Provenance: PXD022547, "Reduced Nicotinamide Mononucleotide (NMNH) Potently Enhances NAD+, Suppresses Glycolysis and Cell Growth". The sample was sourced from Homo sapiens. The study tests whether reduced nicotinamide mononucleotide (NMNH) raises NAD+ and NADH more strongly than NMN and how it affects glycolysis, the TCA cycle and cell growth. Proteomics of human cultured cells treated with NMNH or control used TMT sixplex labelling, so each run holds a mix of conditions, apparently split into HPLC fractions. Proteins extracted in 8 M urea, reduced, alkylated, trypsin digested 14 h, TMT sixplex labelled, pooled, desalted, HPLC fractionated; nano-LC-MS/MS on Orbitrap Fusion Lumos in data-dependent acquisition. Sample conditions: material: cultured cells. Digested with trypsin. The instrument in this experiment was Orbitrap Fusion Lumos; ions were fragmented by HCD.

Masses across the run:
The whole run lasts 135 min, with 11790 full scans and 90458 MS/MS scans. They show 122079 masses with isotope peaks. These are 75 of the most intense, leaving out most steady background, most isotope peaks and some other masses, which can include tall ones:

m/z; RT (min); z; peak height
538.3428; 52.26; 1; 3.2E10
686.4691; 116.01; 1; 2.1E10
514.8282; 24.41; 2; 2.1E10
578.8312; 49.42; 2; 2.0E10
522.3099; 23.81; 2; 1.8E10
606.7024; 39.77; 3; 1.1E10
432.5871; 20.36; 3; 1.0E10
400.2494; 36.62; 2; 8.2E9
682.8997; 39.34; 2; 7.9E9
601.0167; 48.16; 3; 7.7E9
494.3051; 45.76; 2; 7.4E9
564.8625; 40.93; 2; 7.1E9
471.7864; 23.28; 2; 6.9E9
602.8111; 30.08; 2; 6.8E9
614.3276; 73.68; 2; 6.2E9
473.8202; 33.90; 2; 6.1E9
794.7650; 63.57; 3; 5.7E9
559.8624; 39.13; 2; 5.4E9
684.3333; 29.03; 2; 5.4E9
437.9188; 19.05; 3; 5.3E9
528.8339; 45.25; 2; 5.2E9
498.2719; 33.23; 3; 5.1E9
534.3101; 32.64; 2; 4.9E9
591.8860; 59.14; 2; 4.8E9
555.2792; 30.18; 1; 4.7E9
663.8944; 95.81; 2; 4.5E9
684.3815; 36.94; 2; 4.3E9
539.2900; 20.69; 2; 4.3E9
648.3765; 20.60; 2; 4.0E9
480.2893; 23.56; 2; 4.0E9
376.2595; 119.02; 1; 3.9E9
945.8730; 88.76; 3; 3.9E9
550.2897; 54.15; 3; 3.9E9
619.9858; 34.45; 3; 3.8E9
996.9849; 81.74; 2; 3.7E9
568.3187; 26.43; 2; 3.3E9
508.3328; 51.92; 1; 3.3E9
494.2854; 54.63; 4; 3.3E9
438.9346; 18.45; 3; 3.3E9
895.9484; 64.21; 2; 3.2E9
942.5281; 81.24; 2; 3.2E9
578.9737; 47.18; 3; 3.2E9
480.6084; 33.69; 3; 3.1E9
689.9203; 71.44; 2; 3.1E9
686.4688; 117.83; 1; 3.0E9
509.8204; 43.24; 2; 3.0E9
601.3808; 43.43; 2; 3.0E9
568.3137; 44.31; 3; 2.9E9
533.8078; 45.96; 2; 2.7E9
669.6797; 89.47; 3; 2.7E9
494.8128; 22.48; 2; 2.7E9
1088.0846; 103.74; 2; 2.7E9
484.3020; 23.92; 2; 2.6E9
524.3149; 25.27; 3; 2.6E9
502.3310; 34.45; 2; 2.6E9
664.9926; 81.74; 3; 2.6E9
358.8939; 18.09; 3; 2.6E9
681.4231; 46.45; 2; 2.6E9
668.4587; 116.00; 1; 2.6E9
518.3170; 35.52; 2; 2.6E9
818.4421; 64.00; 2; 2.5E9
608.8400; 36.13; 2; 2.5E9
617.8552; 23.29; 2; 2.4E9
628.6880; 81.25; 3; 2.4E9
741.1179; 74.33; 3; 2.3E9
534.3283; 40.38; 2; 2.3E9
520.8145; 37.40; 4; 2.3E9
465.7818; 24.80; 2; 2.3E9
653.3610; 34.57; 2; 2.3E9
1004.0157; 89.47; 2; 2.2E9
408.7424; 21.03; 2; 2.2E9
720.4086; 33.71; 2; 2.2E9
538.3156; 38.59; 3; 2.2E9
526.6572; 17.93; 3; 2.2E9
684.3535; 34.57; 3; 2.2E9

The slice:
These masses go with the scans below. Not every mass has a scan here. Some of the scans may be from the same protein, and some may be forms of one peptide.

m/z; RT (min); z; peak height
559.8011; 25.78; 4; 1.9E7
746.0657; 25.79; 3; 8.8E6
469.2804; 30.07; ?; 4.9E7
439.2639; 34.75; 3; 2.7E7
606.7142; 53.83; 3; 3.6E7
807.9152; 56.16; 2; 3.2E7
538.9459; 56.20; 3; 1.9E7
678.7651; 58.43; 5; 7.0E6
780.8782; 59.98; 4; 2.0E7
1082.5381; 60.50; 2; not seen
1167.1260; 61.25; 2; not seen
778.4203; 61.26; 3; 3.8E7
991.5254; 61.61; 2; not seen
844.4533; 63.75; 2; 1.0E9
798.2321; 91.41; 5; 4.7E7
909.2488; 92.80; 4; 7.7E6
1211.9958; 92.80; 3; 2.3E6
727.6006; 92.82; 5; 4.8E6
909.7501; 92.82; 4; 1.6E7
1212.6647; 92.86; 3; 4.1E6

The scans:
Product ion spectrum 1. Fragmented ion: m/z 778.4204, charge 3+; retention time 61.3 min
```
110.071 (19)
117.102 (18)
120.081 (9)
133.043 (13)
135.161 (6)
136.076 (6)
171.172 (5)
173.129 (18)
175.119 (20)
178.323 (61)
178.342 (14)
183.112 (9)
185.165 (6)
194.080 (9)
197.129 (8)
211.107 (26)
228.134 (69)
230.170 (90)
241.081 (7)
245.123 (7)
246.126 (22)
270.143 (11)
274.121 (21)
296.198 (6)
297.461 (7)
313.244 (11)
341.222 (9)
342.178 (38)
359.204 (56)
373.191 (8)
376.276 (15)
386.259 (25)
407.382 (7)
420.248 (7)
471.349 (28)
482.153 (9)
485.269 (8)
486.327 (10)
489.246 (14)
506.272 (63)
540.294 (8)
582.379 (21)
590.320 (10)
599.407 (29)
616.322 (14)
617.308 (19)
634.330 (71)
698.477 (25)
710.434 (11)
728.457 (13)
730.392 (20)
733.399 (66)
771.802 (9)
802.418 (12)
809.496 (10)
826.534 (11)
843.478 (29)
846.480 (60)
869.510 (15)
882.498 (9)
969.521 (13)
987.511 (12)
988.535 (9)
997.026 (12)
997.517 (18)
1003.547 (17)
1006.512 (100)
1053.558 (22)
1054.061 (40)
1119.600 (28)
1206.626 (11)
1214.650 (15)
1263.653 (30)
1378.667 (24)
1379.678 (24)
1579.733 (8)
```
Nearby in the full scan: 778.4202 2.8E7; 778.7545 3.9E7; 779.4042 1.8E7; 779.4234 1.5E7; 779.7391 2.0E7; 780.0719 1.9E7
Peak identities:
- 175.119: y(1) +R
- 359.204: y(3) +PS
- 506.272: y(4) +F
- 634.330: y(5) +Q
- 733.399: y(6) +V
- 846.480: y(7) +L
- 1006.512: y(8) +C[Carbamidomethyl]
- 1119.600: y(9) +L
- 1206.626: y(10) +S
- 1263.653: y(11) +G
- 1378.667: y(12) +D
- 997.026: y(15)(2+) +K[TMT6plex]QE
- 1053.558: y(16)(2+) +L
- 228.134: b(2) +VQ
- 341.222: b(3) +L
- 698.477: b(4) +K[TMT6plex]
- 826.534: b(5) +Q
- 1214.650: b(9)
- 245.123: y(2)-17
- 342.178: y(3)-17
- 489.246: y(4)-17
- 616.322: y(5)-18
- 617.308: y(5)-17
- 211.107: b(2)-17
- 809.496: b(5)-17
- 246.126: internal LC[Carbamidomethyl]-28
- 274.121: internal LC[Carbamidomethyl]
- 373.191: internal C[Carbamidomethyl]LV
- 471.349: internal LK[TMT6plex]
- 486.327: internal K[TMT6plex]Q
- 599.407: internal QLK[TMT6plex]
- 730.392: internal K[TMT6plex]QED
- 120.081: F immonium
- 133.043: C(cam) immonium
- 230.170: cleaved tag
- 1054.061: y(16)(2+) iso1
- 1379.678: y(12) iso1
Candidate: VQLK[TMT6plex]QEDGSLC[Carbamidomethyl]LVQFPSR, probability 99%
Source protein: Signal recognition particle 19 kDa protein (SRP19, P09132)

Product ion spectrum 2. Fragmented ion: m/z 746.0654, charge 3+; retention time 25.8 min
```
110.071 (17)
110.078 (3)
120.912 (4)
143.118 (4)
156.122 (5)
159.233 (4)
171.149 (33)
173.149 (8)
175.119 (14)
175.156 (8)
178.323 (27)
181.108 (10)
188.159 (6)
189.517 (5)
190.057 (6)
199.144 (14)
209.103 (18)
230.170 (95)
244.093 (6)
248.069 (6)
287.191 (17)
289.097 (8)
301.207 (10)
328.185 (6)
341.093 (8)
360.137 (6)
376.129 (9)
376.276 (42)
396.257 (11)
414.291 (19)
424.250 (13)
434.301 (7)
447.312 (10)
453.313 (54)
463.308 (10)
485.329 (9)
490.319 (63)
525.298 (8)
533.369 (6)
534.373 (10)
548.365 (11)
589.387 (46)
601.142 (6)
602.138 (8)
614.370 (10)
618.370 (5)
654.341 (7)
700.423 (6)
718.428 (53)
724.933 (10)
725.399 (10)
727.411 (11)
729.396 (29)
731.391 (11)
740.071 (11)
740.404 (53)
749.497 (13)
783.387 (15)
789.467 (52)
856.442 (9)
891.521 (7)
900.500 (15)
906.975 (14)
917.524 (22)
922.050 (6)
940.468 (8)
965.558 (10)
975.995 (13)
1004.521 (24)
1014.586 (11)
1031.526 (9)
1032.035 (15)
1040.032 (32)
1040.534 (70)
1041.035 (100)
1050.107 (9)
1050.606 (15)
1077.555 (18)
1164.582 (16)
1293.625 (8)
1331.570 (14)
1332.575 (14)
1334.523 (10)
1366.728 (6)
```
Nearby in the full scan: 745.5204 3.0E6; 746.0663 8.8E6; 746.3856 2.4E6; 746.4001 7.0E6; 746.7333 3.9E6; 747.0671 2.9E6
Peak identities:
- 376.276: y(1) +K[TMT6plex]
- 447.312: y(2) +A
- 548.365: y(3) +T
- 453.313: y(4)(2+) +K[TMT6plex]
- 618.370: y(7)(2+) +TND
- 727.411: y(9)(2+) +SM
- 856.442: y(11)(2+) +EE
- 906.975: y(12)(2+) +T
- 287.191: b(1) +[TMT6plex]-G
- 424.250: b(2) +H
- 525.298: b(3) +T
- 654.341: b(4) +E
- 783.387: b(5) +E
- 1331.570: b(10)
- 396.257: a(2)
- 740.071: prec-18(3+)
- 110.071: H immonium
- 230.170: cleaved tag
- 1332.575: b(10) iso1
Candidate: [TMT6plex]-GHTEESMTNDK[TMT6plex]TAK[TMT6plex], probability 99%
Source protein: Proliferation marker protein Ki-67 (MKI67, P46013)

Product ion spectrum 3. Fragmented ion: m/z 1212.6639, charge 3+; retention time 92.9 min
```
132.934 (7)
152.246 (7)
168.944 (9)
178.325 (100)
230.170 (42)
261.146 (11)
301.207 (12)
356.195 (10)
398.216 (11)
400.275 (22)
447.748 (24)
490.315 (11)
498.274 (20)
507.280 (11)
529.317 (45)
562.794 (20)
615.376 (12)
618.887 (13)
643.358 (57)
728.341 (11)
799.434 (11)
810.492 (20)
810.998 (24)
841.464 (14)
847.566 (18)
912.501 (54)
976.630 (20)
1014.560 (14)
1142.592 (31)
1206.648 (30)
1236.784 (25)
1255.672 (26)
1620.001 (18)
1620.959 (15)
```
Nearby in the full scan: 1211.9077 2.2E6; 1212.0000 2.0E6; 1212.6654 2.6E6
Peak identities:
- 490.315: y(2) +NK[TMT6plex]
- 847.566: y(3) +K[TMT6plex]
- 976.630: y(4) +E
- 1236.784: y(6) +FL
- 618.887: y(6)(2+)
- 1620.001: y(10)
- 810.492: y(10)(2+)
- 301.207: b(1) +[TMT6plex]-A
- 400.275: b(2) +V
- 529.317: b(3) +E
- 643.358: b(4) +N
- 841.464: b(6) +PT
- 912.501: b(7) +A
- 1142.592: b(9) +TE
- 1255.672: b(10) +I
- 230.170: cleaved tag
- 810.998: y(10)(2+) iso1
Candidate: [TMT6plex]-AVENPTATEIQDVC[Carbamidomethyl]SAVGLNVFLEK[TMT6plex]NK[TMT6plex] at M+2, probability 98%
Source protein: Signal recognition particle 19 kDa protein (SRP19, P09132)

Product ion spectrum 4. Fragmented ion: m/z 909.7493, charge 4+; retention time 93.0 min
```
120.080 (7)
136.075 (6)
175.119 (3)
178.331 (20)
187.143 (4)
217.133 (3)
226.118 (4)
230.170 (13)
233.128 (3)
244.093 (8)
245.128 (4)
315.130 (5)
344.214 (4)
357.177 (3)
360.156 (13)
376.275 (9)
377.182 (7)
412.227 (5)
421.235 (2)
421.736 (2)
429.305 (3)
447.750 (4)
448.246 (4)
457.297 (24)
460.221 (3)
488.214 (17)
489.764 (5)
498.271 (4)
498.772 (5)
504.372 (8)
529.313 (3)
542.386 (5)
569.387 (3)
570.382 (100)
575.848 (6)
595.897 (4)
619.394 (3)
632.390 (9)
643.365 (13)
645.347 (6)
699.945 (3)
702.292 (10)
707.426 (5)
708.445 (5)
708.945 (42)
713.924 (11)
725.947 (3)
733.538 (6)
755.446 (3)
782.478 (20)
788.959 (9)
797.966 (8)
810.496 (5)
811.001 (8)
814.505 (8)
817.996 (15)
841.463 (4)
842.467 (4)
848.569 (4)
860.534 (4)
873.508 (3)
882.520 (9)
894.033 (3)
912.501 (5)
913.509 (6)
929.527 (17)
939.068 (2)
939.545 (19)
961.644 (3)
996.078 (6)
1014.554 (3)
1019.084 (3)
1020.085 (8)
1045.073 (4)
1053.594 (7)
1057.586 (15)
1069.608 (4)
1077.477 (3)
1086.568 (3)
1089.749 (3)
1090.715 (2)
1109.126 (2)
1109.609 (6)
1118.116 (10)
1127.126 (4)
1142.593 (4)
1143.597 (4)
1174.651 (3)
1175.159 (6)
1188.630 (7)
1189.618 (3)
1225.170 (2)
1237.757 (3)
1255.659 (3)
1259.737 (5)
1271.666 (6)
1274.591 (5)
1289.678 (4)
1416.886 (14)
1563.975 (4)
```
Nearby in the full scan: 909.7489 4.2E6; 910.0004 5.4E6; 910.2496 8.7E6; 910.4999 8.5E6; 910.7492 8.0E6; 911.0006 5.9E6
Peak identities:
- 376.275: y(1) +K[TMT6plex]
- 848.569: y(3) +K[TMT6plex]N[Deamidated]
- 1237.757: y(6) +FLE
- 725.947: y(8)(2+) +NV
- 1563.975: y(9) +L
- 782.478: y(9)(2+)
- 811.001: y(10)(2+) +G
- 860.534: y(11)(2+) +V
- 939.545: y(13)(2+) +SA
- 529.313: b(3) +[TMT6plex]-AVE
- 643.365: b(4) +N
- 841.463: b(6) +PT
- 912.501: b(7) +A
- 1142.593: b(9) +TE
- 1255.659: b(10) +I
- 1118.116: y(16)-17(2+)
- 120.080: F immonium
- 230.170: cleaved tag
- 842.467: b(6) iso1
- 913.509: b(7) iso1
- 1143.597: b(9) iso1
Candidate: [TMT6plex]-AVENPTATEIQDVC[Carbamidomethyl]SAVGLNVFLEK[TMT6plex]N[Deamidated]K[TMT6plex] at M+1, probability 50% or [TMT6plex]-AVENPTATEIQDVC[Carbamidomethyl]SAVGLNVFLEK[TMT6plex]NK[TMT6plex] at M+2, probability 40%
Source protein: Signal recognition particle 19 kDa protein (SRP19, P09132)

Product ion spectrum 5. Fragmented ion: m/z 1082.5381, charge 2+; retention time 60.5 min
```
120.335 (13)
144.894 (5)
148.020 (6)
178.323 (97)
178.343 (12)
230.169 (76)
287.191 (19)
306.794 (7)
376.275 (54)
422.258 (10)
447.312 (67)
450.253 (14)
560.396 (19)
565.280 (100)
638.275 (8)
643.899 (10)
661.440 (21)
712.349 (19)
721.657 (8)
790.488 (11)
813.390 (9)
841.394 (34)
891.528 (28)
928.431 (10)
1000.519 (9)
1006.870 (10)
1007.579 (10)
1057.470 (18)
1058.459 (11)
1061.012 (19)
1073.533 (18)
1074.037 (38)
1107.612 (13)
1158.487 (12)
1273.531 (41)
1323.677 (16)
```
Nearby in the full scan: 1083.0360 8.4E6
Peak identities:
- 376.275: y(1) +K[TMT6plex]
- 447.312: y(2) +A
- 560.396: y(3) +I
- 661.440: y(4) +T
- 790.488: y(5) +E
- 891.528: y(6) +T
- 1107.612: y(8) +TD
- 1323.677: y(10) +SE
- 287.191: b(1) +[TMT6plex]-G
- 450.253: b(2) +Y
- 565.280: b(3) +D
- 712.349: b(4) +F
- 841.394: b(5) +E
- 928.431: b(6) +S
- 1057.470: b(7) +E
- 1273.531: b(9) +TD
- 422.258: a(2)
- 1073.533: prec-18(2+)
- 1074.037: prec-17(2+)
- 230.169: cleaved tag
Candidate: [TMT6plex]-GYDFESETDTETIAK[TMT6plex], probability 99%
Source protein: Glutamine--fructose-6-phosphate aminotransferase [isomerizing] 1 (GFPT1, Q06210)

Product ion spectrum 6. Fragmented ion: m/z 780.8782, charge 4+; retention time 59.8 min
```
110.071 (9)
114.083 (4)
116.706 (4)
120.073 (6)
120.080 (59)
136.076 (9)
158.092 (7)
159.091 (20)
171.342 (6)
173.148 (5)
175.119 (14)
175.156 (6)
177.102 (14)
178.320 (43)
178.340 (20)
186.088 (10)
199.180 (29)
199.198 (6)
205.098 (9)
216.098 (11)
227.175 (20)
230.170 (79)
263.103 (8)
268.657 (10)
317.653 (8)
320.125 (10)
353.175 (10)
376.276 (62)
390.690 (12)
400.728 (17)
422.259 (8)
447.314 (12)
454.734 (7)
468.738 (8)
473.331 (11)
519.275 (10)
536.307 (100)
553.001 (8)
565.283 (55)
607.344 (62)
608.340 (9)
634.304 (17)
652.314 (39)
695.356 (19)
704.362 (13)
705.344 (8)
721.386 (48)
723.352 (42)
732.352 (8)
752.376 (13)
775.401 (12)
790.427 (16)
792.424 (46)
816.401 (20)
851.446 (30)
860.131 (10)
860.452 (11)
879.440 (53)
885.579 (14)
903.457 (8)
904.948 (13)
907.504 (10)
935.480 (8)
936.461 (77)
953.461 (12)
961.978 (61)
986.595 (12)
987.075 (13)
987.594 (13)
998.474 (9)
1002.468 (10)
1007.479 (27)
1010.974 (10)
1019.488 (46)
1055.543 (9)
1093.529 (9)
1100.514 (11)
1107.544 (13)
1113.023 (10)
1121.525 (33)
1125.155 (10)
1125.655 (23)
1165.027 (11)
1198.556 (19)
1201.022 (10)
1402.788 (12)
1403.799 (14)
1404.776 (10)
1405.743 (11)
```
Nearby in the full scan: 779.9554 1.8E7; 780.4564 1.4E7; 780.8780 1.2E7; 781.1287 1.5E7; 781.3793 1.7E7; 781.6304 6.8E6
Peak identities:
- 376.276: y(1) +K[TMT6plex]
- 536.307: y(2) +C[Carbamidomethyl]
- 268.657: y(2)(2+)
- 607.344: y(3) +A
- 721.386: y(4) +N
- 792.424: y(5) +A
- 1107.544: y(7) +WE
- 904.948: y(11)(2+)
- 961.978: y(13)(2+) +GG
- 1019.488: y(14)(2+) +D
- 1121.525: y(16)(2+) +GF
- 565.283: b(3) +[TMT6plex]-GYD
- 652.314: b(4) +S
- 723.352: b(5) +A
- 879.440: b(7) +GV
- 936.461: b(8) +G
- 1198.556: b(10) +FD
- 1007.479: b(16)(2+)
- 1100.514: b(17)(2+) +W
- 519.275: y(2)-17
- 704.362: y(4)-17
- 775.401: y(5)-17
- 903.457: y(6)-18
- 953.461: y(13)-17(2+)
- 1010.974: y(14)-17(2+)
- 1113.023: y(16)-17(2+)
- 634.304: b(4)-18
- 705.344: b(5)-18
- 998.474: b(16)-18(2+)
- 422.259: a(2)
- 695.356: a(5)
- 851.446: a(7)
- 158.092: internal AN-28
- 177.102: internal GF-28
- 186.088: internal AN
- 205.098: internal GF
- 216.098: internal SAG
- 263.103: internal FD
- 320.125: internal GFD
- 120.080: F immonium
- 136.076: Y immonium
- 159.091: W immonium
- 230.170: cleaved tag
Candidate: [TMT6plex]-GYDSAGVGFDGGNDK[TMT6plex]DWEANAC[Carbamidomethyl]K[TMT6plex], probability 99%
Source protein: Glutamine--fructose-6-phosphate aminotransferase [isomerizing] 1 (GFPT1, Q06210)

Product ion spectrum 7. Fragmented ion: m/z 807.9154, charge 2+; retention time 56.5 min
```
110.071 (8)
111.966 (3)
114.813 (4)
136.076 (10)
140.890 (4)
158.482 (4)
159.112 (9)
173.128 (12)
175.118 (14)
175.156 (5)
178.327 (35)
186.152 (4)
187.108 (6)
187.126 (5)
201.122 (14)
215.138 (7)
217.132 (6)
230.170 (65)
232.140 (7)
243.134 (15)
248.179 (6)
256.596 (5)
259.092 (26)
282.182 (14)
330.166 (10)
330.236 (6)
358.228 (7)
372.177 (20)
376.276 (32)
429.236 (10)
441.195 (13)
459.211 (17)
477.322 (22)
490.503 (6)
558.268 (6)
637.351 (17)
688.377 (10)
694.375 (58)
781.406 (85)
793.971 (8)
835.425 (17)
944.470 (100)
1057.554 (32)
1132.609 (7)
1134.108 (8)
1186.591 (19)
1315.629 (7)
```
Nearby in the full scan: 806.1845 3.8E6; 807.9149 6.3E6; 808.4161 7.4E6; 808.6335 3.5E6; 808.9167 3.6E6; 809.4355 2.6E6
Peak identities:
- 376.276: y(1) +K[TMT6plex]
- 477.322: y(2) +T
- 637.351: y(3) +C[Carbamidomethyl]
- 694.375: y(4) +G
- 781.406: y(5) +S
- 944.470: y(6) +Y
- 1057.554: y(7) +I
- 1186.591: y(8) +E
- 1315.629: y(9) +E
- 187.108: b(2) +VS
- 429.236: b(4) +LE
- 282.182: b(3)-18
- 159.112: a(2)
- 173.128: internal SL-28
- 201.122: internal SL
- 215.138: internal LE-28
- 243.134: internal LE
- 259.092: internal EE
- 330.166: internal SLE
- 372.177: internal LEE
- 459.211: internal SLEE
- 136.076: Y immonium
- 230.170: cleaved tag
Candidate: VSLEEIYSGC[Carbamidomethyl]TK[TMT6plex], probability 99%
Source protein: DnaJ homolog subfamily B member 1 (DNAJB1, P25685) (or a close relative)

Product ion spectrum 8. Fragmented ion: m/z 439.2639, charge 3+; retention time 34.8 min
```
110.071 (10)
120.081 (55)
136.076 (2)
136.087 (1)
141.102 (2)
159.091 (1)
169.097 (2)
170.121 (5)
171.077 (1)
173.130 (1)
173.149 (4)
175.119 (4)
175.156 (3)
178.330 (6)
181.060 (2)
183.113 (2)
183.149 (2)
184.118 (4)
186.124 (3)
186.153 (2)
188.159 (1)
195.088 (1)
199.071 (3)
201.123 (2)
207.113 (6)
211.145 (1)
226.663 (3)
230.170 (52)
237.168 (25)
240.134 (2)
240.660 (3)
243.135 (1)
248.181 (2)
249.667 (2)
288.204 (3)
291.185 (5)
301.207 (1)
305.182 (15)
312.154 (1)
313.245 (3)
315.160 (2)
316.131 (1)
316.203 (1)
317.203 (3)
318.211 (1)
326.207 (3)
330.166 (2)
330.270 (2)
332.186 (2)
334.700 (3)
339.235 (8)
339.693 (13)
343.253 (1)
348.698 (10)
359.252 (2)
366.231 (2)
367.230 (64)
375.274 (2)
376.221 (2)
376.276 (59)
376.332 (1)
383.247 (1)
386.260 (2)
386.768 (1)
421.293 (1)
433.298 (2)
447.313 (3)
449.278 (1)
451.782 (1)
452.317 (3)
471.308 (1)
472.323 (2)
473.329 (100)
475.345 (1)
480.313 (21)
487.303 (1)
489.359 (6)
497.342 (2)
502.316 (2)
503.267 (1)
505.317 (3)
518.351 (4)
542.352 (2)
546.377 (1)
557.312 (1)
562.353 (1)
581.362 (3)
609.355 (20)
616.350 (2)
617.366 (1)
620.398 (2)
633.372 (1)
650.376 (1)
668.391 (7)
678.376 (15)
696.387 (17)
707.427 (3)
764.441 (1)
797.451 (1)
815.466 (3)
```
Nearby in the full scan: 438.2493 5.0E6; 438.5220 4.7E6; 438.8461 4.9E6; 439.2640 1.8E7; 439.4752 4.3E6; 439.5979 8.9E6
Peak identities:
- 376.276: y(1) +K[TMT6plex]
- 473.329: y(2) +P
- 237.168: y(2)(2+)
- 620.398: y(3) +F
- 707.427: y(4) +S
- 367.230: b(1) +[TMT6plex]-H
- 184.118: b(1)(2+)
- 480.313: b(2) +L
- 240.660: b(2)(2+)
- 609.355: b(3) +E
- 305.182: b(3)(2+)
- 696.387: b(4) +S
- 348.698: b(4)(2+)
- 359.252: y(1)-17
- 678.376: b(4)-18
- 339.693: b(4)-18(2+)
- 339.235: a(1)
- 452.317: a(2)
- 581.362: a(3)
- 668.391: a(4)
- 243.135: internal LE
- 312.154: internal LES-18
- 330.166: internal LES
- 110.071: H immonium
- 120.081: F immonium
- 230.170: cleaved tag
Candidate: [TMT6plex]-HLESFPK[TMT6plex], probability 99%
Source protein: Small ribosomal subunit protein mS31 (MRPS31, Q92665)

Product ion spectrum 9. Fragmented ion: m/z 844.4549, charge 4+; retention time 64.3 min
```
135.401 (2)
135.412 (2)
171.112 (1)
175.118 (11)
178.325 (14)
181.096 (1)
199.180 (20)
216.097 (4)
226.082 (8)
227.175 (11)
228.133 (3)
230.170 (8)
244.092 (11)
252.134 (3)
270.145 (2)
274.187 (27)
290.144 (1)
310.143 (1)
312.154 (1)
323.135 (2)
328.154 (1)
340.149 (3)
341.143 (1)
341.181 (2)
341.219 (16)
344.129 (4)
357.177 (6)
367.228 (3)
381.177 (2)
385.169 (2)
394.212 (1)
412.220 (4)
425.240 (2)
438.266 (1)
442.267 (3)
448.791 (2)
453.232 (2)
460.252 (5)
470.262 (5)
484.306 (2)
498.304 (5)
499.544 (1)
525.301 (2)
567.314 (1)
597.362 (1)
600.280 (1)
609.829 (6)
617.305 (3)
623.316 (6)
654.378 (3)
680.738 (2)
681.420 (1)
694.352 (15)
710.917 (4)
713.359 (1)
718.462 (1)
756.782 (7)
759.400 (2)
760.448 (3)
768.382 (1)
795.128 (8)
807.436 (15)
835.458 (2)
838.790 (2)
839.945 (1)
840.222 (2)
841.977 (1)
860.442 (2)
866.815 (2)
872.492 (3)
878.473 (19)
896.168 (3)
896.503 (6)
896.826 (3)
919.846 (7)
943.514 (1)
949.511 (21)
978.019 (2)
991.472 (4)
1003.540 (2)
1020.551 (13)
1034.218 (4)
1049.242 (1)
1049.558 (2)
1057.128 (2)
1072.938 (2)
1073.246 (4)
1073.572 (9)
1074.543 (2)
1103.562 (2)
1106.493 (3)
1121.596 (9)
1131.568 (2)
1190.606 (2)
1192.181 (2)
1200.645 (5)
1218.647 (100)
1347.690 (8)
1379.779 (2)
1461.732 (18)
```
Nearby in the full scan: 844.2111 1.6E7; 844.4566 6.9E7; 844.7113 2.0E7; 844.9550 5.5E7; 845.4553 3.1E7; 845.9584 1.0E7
Peak identities:
- 175.118: y(1) +R
- 274.187: y(2) +V
- 617.305: y(5) +PMD
- 860.442: y(8) +TAA
- 991.472: y(9) +M
- 1106.493: y(10) +D
- 367.228: b(1) +[TMT6plex]-H
- 438.266: b(2) +A
- 567.314: b(3) +E
- 498.304: b(5)(2+) +K[TMT6plex]A
- 597.362: b(7)(2+) +PT
- 654.378: b(8)(2+) +N
- 710.917: b(9)(2+) +I
- 760.448: b(10)(2+) +V
- 841.977: b(11)(2+) +Y
- 680.738: b(12)(3+) +K[TMT6plex]
- 756.782: b(14)(3+) +ID
- 1192.181: b(15)(2+) +D
- 795.128: b(15)(3+)
- 838.790: b(16)(3+) +M
- 872.492: b(17)(3+) +T
- 896.168: b(18)(3+) +A
- 919.846: b(19)(3+) +A
- 1034.218: b(22)(3+) +PMD
- 600.280: y(5)-17
- 839.945: prec-17(4+)
- 252.134: internal APT-18
- 270.145: internal APT
- 341.181: internal TAAP
- 344.129: internal PMD
- 525.301: internal PTNIV
- 230.170: cleaved tag
- 896.503: b(18)(3+) iso1
Candidate: [TMT6plex]-HAEK[TMT6plex]APTNIVYK[TMT6plex]IDDMTAAPMDVR at M+1, probability 35%
Source protein: Replication protein A 32 kDa subunit (RPA2, P15927), if the peptide is right

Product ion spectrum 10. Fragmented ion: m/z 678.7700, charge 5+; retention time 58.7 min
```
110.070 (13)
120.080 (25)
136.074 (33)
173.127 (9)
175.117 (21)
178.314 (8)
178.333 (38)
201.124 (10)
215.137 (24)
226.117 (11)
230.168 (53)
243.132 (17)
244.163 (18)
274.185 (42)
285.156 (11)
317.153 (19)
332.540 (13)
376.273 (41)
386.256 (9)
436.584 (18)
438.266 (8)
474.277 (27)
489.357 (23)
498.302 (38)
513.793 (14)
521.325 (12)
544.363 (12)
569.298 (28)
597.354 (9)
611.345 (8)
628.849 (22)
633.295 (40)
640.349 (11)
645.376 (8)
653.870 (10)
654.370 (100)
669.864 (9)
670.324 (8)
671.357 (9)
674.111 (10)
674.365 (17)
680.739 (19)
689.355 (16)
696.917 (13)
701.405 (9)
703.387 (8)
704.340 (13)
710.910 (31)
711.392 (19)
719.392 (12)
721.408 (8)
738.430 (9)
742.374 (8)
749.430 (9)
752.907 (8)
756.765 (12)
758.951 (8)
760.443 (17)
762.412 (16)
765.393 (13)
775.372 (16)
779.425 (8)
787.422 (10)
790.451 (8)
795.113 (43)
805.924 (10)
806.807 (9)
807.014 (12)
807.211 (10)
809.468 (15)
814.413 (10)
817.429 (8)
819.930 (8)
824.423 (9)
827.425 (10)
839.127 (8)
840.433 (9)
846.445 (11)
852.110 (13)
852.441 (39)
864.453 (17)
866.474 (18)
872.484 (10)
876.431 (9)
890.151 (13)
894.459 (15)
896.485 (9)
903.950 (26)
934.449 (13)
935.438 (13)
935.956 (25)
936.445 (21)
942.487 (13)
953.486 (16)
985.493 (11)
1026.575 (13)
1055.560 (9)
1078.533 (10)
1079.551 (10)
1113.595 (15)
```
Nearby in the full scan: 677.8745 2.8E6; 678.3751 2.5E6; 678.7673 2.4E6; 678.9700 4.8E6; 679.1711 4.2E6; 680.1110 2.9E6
Peak identities:
- 175.117: y(1) +R
- 274.185: y(2) +V
- 633.295: y(5) +PM[Oxidation]D
- 317.153: y(5)(2+)
- 704.340: y(6) +A
- 775.372: y(7) +A
- 876.431: y(8) +T
- 935.956: y(14)(2+)
- 985.493: y(15)(2+) +V
- 438.266: b(2) +[TMT6plex]-HA
- 498.302: b(5)(2+) +EK[TMT6plex]A
- 332.540: b(5)(3+)
- 597.354: b(7)(2+) +PT
- 654.370: b(8)(2+) +N
- 436.584: b(8)(3+)
- 710.910: b(9)(2+) +I
- 474.277: b(9)(3+)
- 760.443: b(10)(2+) +V
- 680.739: b(12)(3+) +YK[TMT6plex]
- 756.765: b(14)(3+) +ID
- 795.113: b(15)(3+) +D
- 872.484: b(17)(3+) +MT
- 569.298: y(5)-64
- 285.156: y(5)-64(2+)
- 645.376: b(8)-18(2+)
- 749.430: internal YK[TMT6plex]ID
- 110.070: H immonium
- 136.074: Y immonium
- 230.168: cleaved tag
Candidate: [TMT6plex]-HAEK[TMT6plex]APTNIVYK[TMT6plex]IDDMTAAPM[Oxidation]DVR, probability 99%
Source protein: Replication protein A 32 kDa subunit (RPA2, P15927)

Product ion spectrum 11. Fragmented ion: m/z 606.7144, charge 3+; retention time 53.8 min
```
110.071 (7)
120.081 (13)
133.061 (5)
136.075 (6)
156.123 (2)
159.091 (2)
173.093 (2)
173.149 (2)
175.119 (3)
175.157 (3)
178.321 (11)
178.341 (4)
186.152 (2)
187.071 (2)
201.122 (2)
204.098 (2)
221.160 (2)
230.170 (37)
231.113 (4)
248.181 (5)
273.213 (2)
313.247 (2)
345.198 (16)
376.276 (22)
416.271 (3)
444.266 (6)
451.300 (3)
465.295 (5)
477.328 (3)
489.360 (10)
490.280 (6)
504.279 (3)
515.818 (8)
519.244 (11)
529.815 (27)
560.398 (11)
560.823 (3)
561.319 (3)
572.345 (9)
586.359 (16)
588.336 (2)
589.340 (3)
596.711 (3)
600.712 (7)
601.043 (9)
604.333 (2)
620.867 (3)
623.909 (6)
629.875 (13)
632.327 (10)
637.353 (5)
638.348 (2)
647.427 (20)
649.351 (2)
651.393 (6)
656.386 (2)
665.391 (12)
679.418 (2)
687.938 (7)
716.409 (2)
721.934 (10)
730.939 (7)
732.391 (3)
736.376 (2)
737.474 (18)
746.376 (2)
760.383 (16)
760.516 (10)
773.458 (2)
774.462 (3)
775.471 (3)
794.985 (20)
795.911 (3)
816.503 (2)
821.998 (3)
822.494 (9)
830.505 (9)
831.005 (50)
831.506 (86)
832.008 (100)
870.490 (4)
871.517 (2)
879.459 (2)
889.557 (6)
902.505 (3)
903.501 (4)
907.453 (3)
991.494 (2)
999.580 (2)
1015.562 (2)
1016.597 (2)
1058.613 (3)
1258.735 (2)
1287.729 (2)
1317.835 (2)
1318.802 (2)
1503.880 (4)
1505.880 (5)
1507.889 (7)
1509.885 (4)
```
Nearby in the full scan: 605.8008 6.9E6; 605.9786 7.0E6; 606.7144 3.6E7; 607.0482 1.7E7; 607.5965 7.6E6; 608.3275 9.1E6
Peak identities:
- 376.276: y(1) +K[TMT6plex]
- 489.360: y(2) +L
- 560.398: y(3) +A
- 647.427: y(4) +S
- 760.516: y(5) +L
- 889.557: y(6) +E
- 623.909: y(7)(2+) +K[TMT6plex]
- 687.938: y(8)(2+) +Q
- 737.474: y(9)(2+) +V
- 345.198: b(1) +[TMT6plex]-D
- 444.266: b(2) +V
- 465.295: b(4)(2+) +QK[TMT6plex]
- 1058.613: b(5) +E
- 529.815: b(5)(2+)
- 586.359: b(6)(2+) +L
- 1258.735: b(7) +S
- 629.875: b(7)(2+)
- 665.391: b(8)(2+) +A
- 721.934: b(9)(2+) +L
- 679.418: y(8)-17(2+)
- 620.867: b(7)-18(2+)
- 656.386: b(8)-18(2+)
- 416.271: a(2)
- 600.712: prec-18(3+)
- 601.043: prec-17(3+)
- 230.170: cleaved tag
Candidate: [TMT6plex]-DVQK[TMT6plex]ELSALK[TMT6plex], probability 99%
Source protein: Proliferation marker protein Ki-67 (MKI67, P46013)

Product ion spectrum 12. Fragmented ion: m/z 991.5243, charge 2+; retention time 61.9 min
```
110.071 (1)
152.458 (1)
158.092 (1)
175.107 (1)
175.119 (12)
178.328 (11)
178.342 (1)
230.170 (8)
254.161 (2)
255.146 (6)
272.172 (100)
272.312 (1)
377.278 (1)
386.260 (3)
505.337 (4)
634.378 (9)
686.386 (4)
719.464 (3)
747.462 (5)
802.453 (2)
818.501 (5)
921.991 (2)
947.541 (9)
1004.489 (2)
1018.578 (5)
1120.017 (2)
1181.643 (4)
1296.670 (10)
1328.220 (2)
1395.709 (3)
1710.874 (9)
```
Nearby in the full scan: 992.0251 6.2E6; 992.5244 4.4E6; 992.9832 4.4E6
Peak identities:
- 175.119: y(1) +R
- 272.172: y(2) +P
- 686.386: y(6)
- 505.337: b(2) +FK[TMT6plex]
- 634.378: b(3) +E
- 747.462: b(4) +I
- 818.501: b(5) +A
- 947.541: b(6) +E
- 1018.578: b(7) +A
- 1181.643: b(8) +Y
- 1296.670: b(9) +D
- 1710.874: b(13)
- 158.092: y(1)-17
- 254.161: y(2)-18
- 255.146: y(2)-17
- 719.464: a(4)
- 230.170: cleaved tag
Candidate: FK[TMT6plex]EIAEAYDVLSDPR, probability 99%
Source protein: DnaJ homolog subfamily B member 1 (DNAJB1, P25685)

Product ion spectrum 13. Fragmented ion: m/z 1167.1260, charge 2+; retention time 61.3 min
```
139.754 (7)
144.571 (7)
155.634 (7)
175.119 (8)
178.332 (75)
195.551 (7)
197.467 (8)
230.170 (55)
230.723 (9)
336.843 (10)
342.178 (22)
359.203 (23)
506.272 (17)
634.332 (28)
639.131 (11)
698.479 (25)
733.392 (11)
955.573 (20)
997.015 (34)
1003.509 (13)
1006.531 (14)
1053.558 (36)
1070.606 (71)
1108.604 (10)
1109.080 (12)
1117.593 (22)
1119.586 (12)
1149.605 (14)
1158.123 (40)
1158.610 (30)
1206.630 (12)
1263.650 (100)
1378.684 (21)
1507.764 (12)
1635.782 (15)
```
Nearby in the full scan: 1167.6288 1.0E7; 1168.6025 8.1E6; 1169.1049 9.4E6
The same neutral mass as scan 1, in a different charge state and at about the same time. Recurring here: that scan's y(5), y(6), y(9), y(10), y(11), y(12), y(15)(2+) and y(16)(2+).
Peak identities:
- 175.119: y(1) +R
- 359.203: y(3) +PS
- 506.272: y(4) +F
- 634.332: y(5) +Q
- 733.392: y(6) +V
- 1119.586: y(9) +LC[Carbamidomethyl]L
- 1206.630: y(10) +S
- 1263.650: y(11) +G
- 1378.684: y(12) +D
- 1635.782: y(14) +QE
- 997.015: y(15)(2+) +K[TMT6plex]
- 1053.558: y(16)(2+) +L
- 1117.593: y(17)(2+) +Q
- 698.479: b(4)
- 955.573: b(6) +QE
- 1070.606: b(7) +D
- 342.178: y(3)-17
- 1108.604: y(17)-18(2+)
- 1109.080: y(17)-17(2+)
- 1158.123: prec-18(2+)
- 1158.610: prec-17(2+)
- 230.170: cleaved tag
Candidate: VQLK[TMT6plex]QEDGSLC[Carbamidomethyl]LVQFPSR, probability 99%
Source protein: Signal recognition particle 19 kDa protein (SRP19, P09132)

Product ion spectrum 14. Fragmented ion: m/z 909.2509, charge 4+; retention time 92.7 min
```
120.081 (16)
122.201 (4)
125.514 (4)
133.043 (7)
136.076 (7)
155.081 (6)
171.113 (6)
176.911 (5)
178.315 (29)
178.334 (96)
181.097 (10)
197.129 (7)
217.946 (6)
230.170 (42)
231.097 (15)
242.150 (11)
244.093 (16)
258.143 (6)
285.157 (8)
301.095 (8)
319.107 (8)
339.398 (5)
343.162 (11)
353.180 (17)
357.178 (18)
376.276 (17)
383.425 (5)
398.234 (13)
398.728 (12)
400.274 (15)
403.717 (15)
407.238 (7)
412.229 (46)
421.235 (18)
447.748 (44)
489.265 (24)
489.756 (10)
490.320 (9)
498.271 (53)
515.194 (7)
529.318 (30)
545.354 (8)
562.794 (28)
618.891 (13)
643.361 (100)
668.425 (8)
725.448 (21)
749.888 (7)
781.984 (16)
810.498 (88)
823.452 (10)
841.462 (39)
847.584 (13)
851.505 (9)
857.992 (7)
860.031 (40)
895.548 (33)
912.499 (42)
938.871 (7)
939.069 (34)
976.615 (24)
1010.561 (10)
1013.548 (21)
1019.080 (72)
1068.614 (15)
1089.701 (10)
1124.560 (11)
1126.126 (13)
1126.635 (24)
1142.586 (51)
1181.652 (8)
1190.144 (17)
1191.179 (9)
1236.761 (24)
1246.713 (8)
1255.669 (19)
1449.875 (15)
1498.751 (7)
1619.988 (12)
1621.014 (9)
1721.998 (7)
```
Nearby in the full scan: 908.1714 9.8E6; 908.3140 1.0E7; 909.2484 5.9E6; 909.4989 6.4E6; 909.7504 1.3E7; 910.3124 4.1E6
Peak identities:
- 376.276: y(1) +K[TMT6plex]
- 490.320: y(2) +N
- 847.584: y(3) +K[TMT6plex]
- 976.615: y(4) +E
- 1089.701: y(5) +L
- 545.354: y(5)(2+)
- 1236.761: y(6) +F
- 618.891: y(6)(2+)
- 668.425: y(7)(2+) +V
- 1449.875: y(8) +N
- 725.448: y(8)(2+)
- 781.984: y(9)(2+) +L
- 1619.988: y(10) +G
- 810.498: y(10)(2+)
- 860.031: y(11)(2+) +V
- 895.548: y(12)(2+) +A
- 939.069: y(13)(2+) +S
- 1019.080: y(14)(2+) +C[Carbamidomethyl]
- 1068.614: y(15)(2+) +V
- 1126.126: y(16)(2+) +D
- 1190.144: y(17)(2+) +Q
- 1246.713: y(18)(2+) +I
- 400.274: b(2) +[TMT6plex]-AV
- 529.318: b(3) +E
- 643.361: b(4) +N
- 841.462: b(6) +PT
- 912.499: b(7) +A
- 1013.548: b(8) +T
- 1142.586: b(9) +E
- 1255.669: b(10) +I
- 1498.751: b(12) +QD
- 851.505: y(11)-17(2+)
- 1010.561: y(14)-17(2+)
- 1181.652: y(17)-17(2+)
- 823.452: b(6)-18
- 1124.560: b(9)-18
- 171.113: internal AV
- 231.097: internal TE
- 242.150: internal IQ
- 244.093: internal EN
- 258.143: internal SAV
- 285.157: internal GLN
- 301.095: internal C[Carbamidomethyl]SA-18
- 319.107: internal C[Carbamidomethyl]SA
- 343.162: internal VEN
- 357.178: internal IQD
- 120.081: F immonium
- 133.043: C(cam) immonium
- 230.170: cleaved tag
- 1126.635: y(16)(2+) iso1
Candidate: [TMT6plex]-AVENPTATEIQDVC[Carbamidomethyl]SAVGLNVFLEK[TMT6plex]NK[TMT6plex], probability 99%
Source protein: Signal recognition particle 19 kDa protein (SRP19, P09132)

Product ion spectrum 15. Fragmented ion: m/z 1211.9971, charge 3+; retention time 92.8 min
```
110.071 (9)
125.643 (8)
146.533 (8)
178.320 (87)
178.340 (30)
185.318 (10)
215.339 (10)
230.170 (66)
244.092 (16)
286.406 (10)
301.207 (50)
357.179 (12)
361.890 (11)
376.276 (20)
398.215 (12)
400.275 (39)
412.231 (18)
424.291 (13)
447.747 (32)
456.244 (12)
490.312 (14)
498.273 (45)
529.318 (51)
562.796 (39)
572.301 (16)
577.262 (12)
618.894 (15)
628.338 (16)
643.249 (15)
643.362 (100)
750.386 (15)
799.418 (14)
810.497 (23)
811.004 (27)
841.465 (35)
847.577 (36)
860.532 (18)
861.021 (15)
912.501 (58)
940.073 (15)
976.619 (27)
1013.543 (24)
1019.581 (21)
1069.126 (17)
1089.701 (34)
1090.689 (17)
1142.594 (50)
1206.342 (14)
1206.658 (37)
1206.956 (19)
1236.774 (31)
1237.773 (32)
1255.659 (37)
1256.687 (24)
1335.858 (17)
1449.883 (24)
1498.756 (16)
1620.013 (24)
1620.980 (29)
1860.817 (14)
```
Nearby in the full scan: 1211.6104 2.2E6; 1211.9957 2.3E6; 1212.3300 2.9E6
Same neutral mass as scan 14, in a different charge state and at about the same time. Recurring here: scan 14's y(2), y(3), y(4), y(5), y(6), y(6)(2+), y(8) and y(10)(2+).
Peak identities:
- 376.276: y(1) +K[TMT6plex]
- 490.312: y(2) +N
- 847.577: y(3) +K[TMT6plex]
- 424.291: y(3)(2+)
- 976.619: y(4) +E
- 1089.701: y(5) +L
- 1236.774: y(6) +F
- 618.894: y(6)(2+)
- 1449.883: y(8) +NV
- 810.497: y(10)(2+) +GL
- 301.207: b(1) +[TMT6plex]-A
- 400.275: b(2) +V
- 529.318: b(3) +E
- 643.362: b(4) +N
- 841.465: b(6) +PT
- 912.501: b(7) +A
- 1013.543: b(8) +T
- 1142.594: b(9) +E
- 1255.659: b(10) +I
- 1498.756: b(12) +QD
- 244.092: internal EN
- 357.179: internal IQD
- 456.244: internal IQDV
- 230.170: cleaved tag
- 811.004: y(10)(2+) iso1
- 1237.773: y(6) iso1
Candidate: [TMT6plex]-AVENPTATEIQDVC[Carbamidomethyl]SAVGLNVFLEK[TMT6plex]NK[TMT6plex], probability 99%
Source protein: Signal recognition particle 19 kDa protein (SRP19, P09132)

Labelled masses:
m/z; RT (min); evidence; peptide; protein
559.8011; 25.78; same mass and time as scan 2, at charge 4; [TMT6plex]-GHTEESMTNDK[TMT6plex]TAK[TMT6plex]; MKI67
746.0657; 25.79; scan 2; [TMT6plex]-GHTEESMTNDK[TMT6plex]TAK[TMT6plex]; MKI67
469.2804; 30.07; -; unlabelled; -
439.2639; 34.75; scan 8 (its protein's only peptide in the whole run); [TMT6plex]-HLESFPK[TMT6plex]; MRPS31 (rests on one peptide)
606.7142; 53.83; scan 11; [TMT6plex]-DVQK[TMT6plex]ELSALK[TMT6plex]; MKI67
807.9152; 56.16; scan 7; VSLEEIYSGC[Carbamidomethyl]TK[TMT6plex]; DNAJB1 (or a close relative)
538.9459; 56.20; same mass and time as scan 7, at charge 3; VSLEEIYSGC[Carbamidomethyl]TK[TMT6plex]; DNAJB1 (or a close relative)
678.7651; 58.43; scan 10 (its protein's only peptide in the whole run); [TMT6plex]-HAEK[TMT6plex]APTNIVYK[TMT6plex]IDDMTAAPM[Oxidation]DVR; RPA2 (rests on one peptide)
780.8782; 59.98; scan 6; [TMT6plex]-GYDSAGVGFDGGNDK[TMT6plex]DWEANAC[Carbamidomethyl]K[TMT6plex]; GFPT1
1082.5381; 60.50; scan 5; [TMT6plex]-GYDFESETDTETIAK[TMT6plex]; GFPT1
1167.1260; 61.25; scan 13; VQLK[TMT6plex]QEDGSLC[Carbamidomethyl]LVQFPSR; SRP19
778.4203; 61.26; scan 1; VQLK[TMT6plex]QEDGSLC[Carbamidomethyl]LVQFPSR; SRP19
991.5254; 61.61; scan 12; FK[TMT6plex]EIAEAYDVLSDPR; DNAJB1
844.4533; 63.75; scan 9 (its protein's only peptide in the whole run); [TMT6plex]-HAEK[TMT6plex]APTNIVYK[TMT6plex]IDDMTAAPMDVR at M+1 (only a guess); RPA2, if the peptide is right (rests on one peptide)
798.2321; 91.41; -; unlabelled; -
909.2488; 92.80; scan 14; [TMT6plex]-AVENPTATEIQDVC[Carbamidomethyl]SAVGLNVFLEK[TMT6plex]NK[TMT6plex]; SRP19
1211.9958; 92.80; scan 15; [TMT6plex]-AVENPTATEIQDVC[Carbamidomethyl]SAVGLNVFLEK[TMT6plex]NK[TMT6plex]; SRP19
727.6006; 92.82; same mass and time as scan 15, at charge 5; [TMT6plex]-AVENPTATEIQDVC[Carbamidomethyl]SAVGLNVFLEK[TMT6plex]NK[TMT6plex]; SRP19
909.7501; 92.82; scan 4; [TMT6plex]-AVENPTATEIQDVC[Carbamidomethyl]SAVGLNVFLEK[TMT6plex]N[Deamidated]K[TMT6plex] at M+1 (uncertain); SRP19
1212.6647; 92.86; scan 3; [TMT6plex]-AVENPTATEIQDVC[Carbamidomethyl]SAVGLNVFLEK[TMT6plex]NK[TMT6plex] at M+2; SRP19

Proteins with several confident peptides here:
- Scans 1, 3, 4, 13, 14 and 15: 2 peptides of Signal recognition particle 19 kDa protein (SRP19, P09132). These scans cover residues 40-66 and 84-101 of its 144 residues.
- Scans 2 and 11: 2 peptides of Proliferation marker protein Ki-67 (MKI67, P46013). These scans cover residues 1399-1408 and 1599-1612 of its 3256 residues.
- Scans 5 and 6: 2 peptides of Glutamine--fructose-6-phosphate aminotransferase [isomerizing] 1 (GFPT1, Q06210). These scans cover residues 34-56 and 140-154 of its 699 residues.
- Scans 7 and 12: 2 peptides of DnaJ homolog subfamily B member 1 (DNAJB1, P25685). These scans cover residues 45-59 and 170-181 of its 340 residues. 1 of the peptides could also come from a close relative.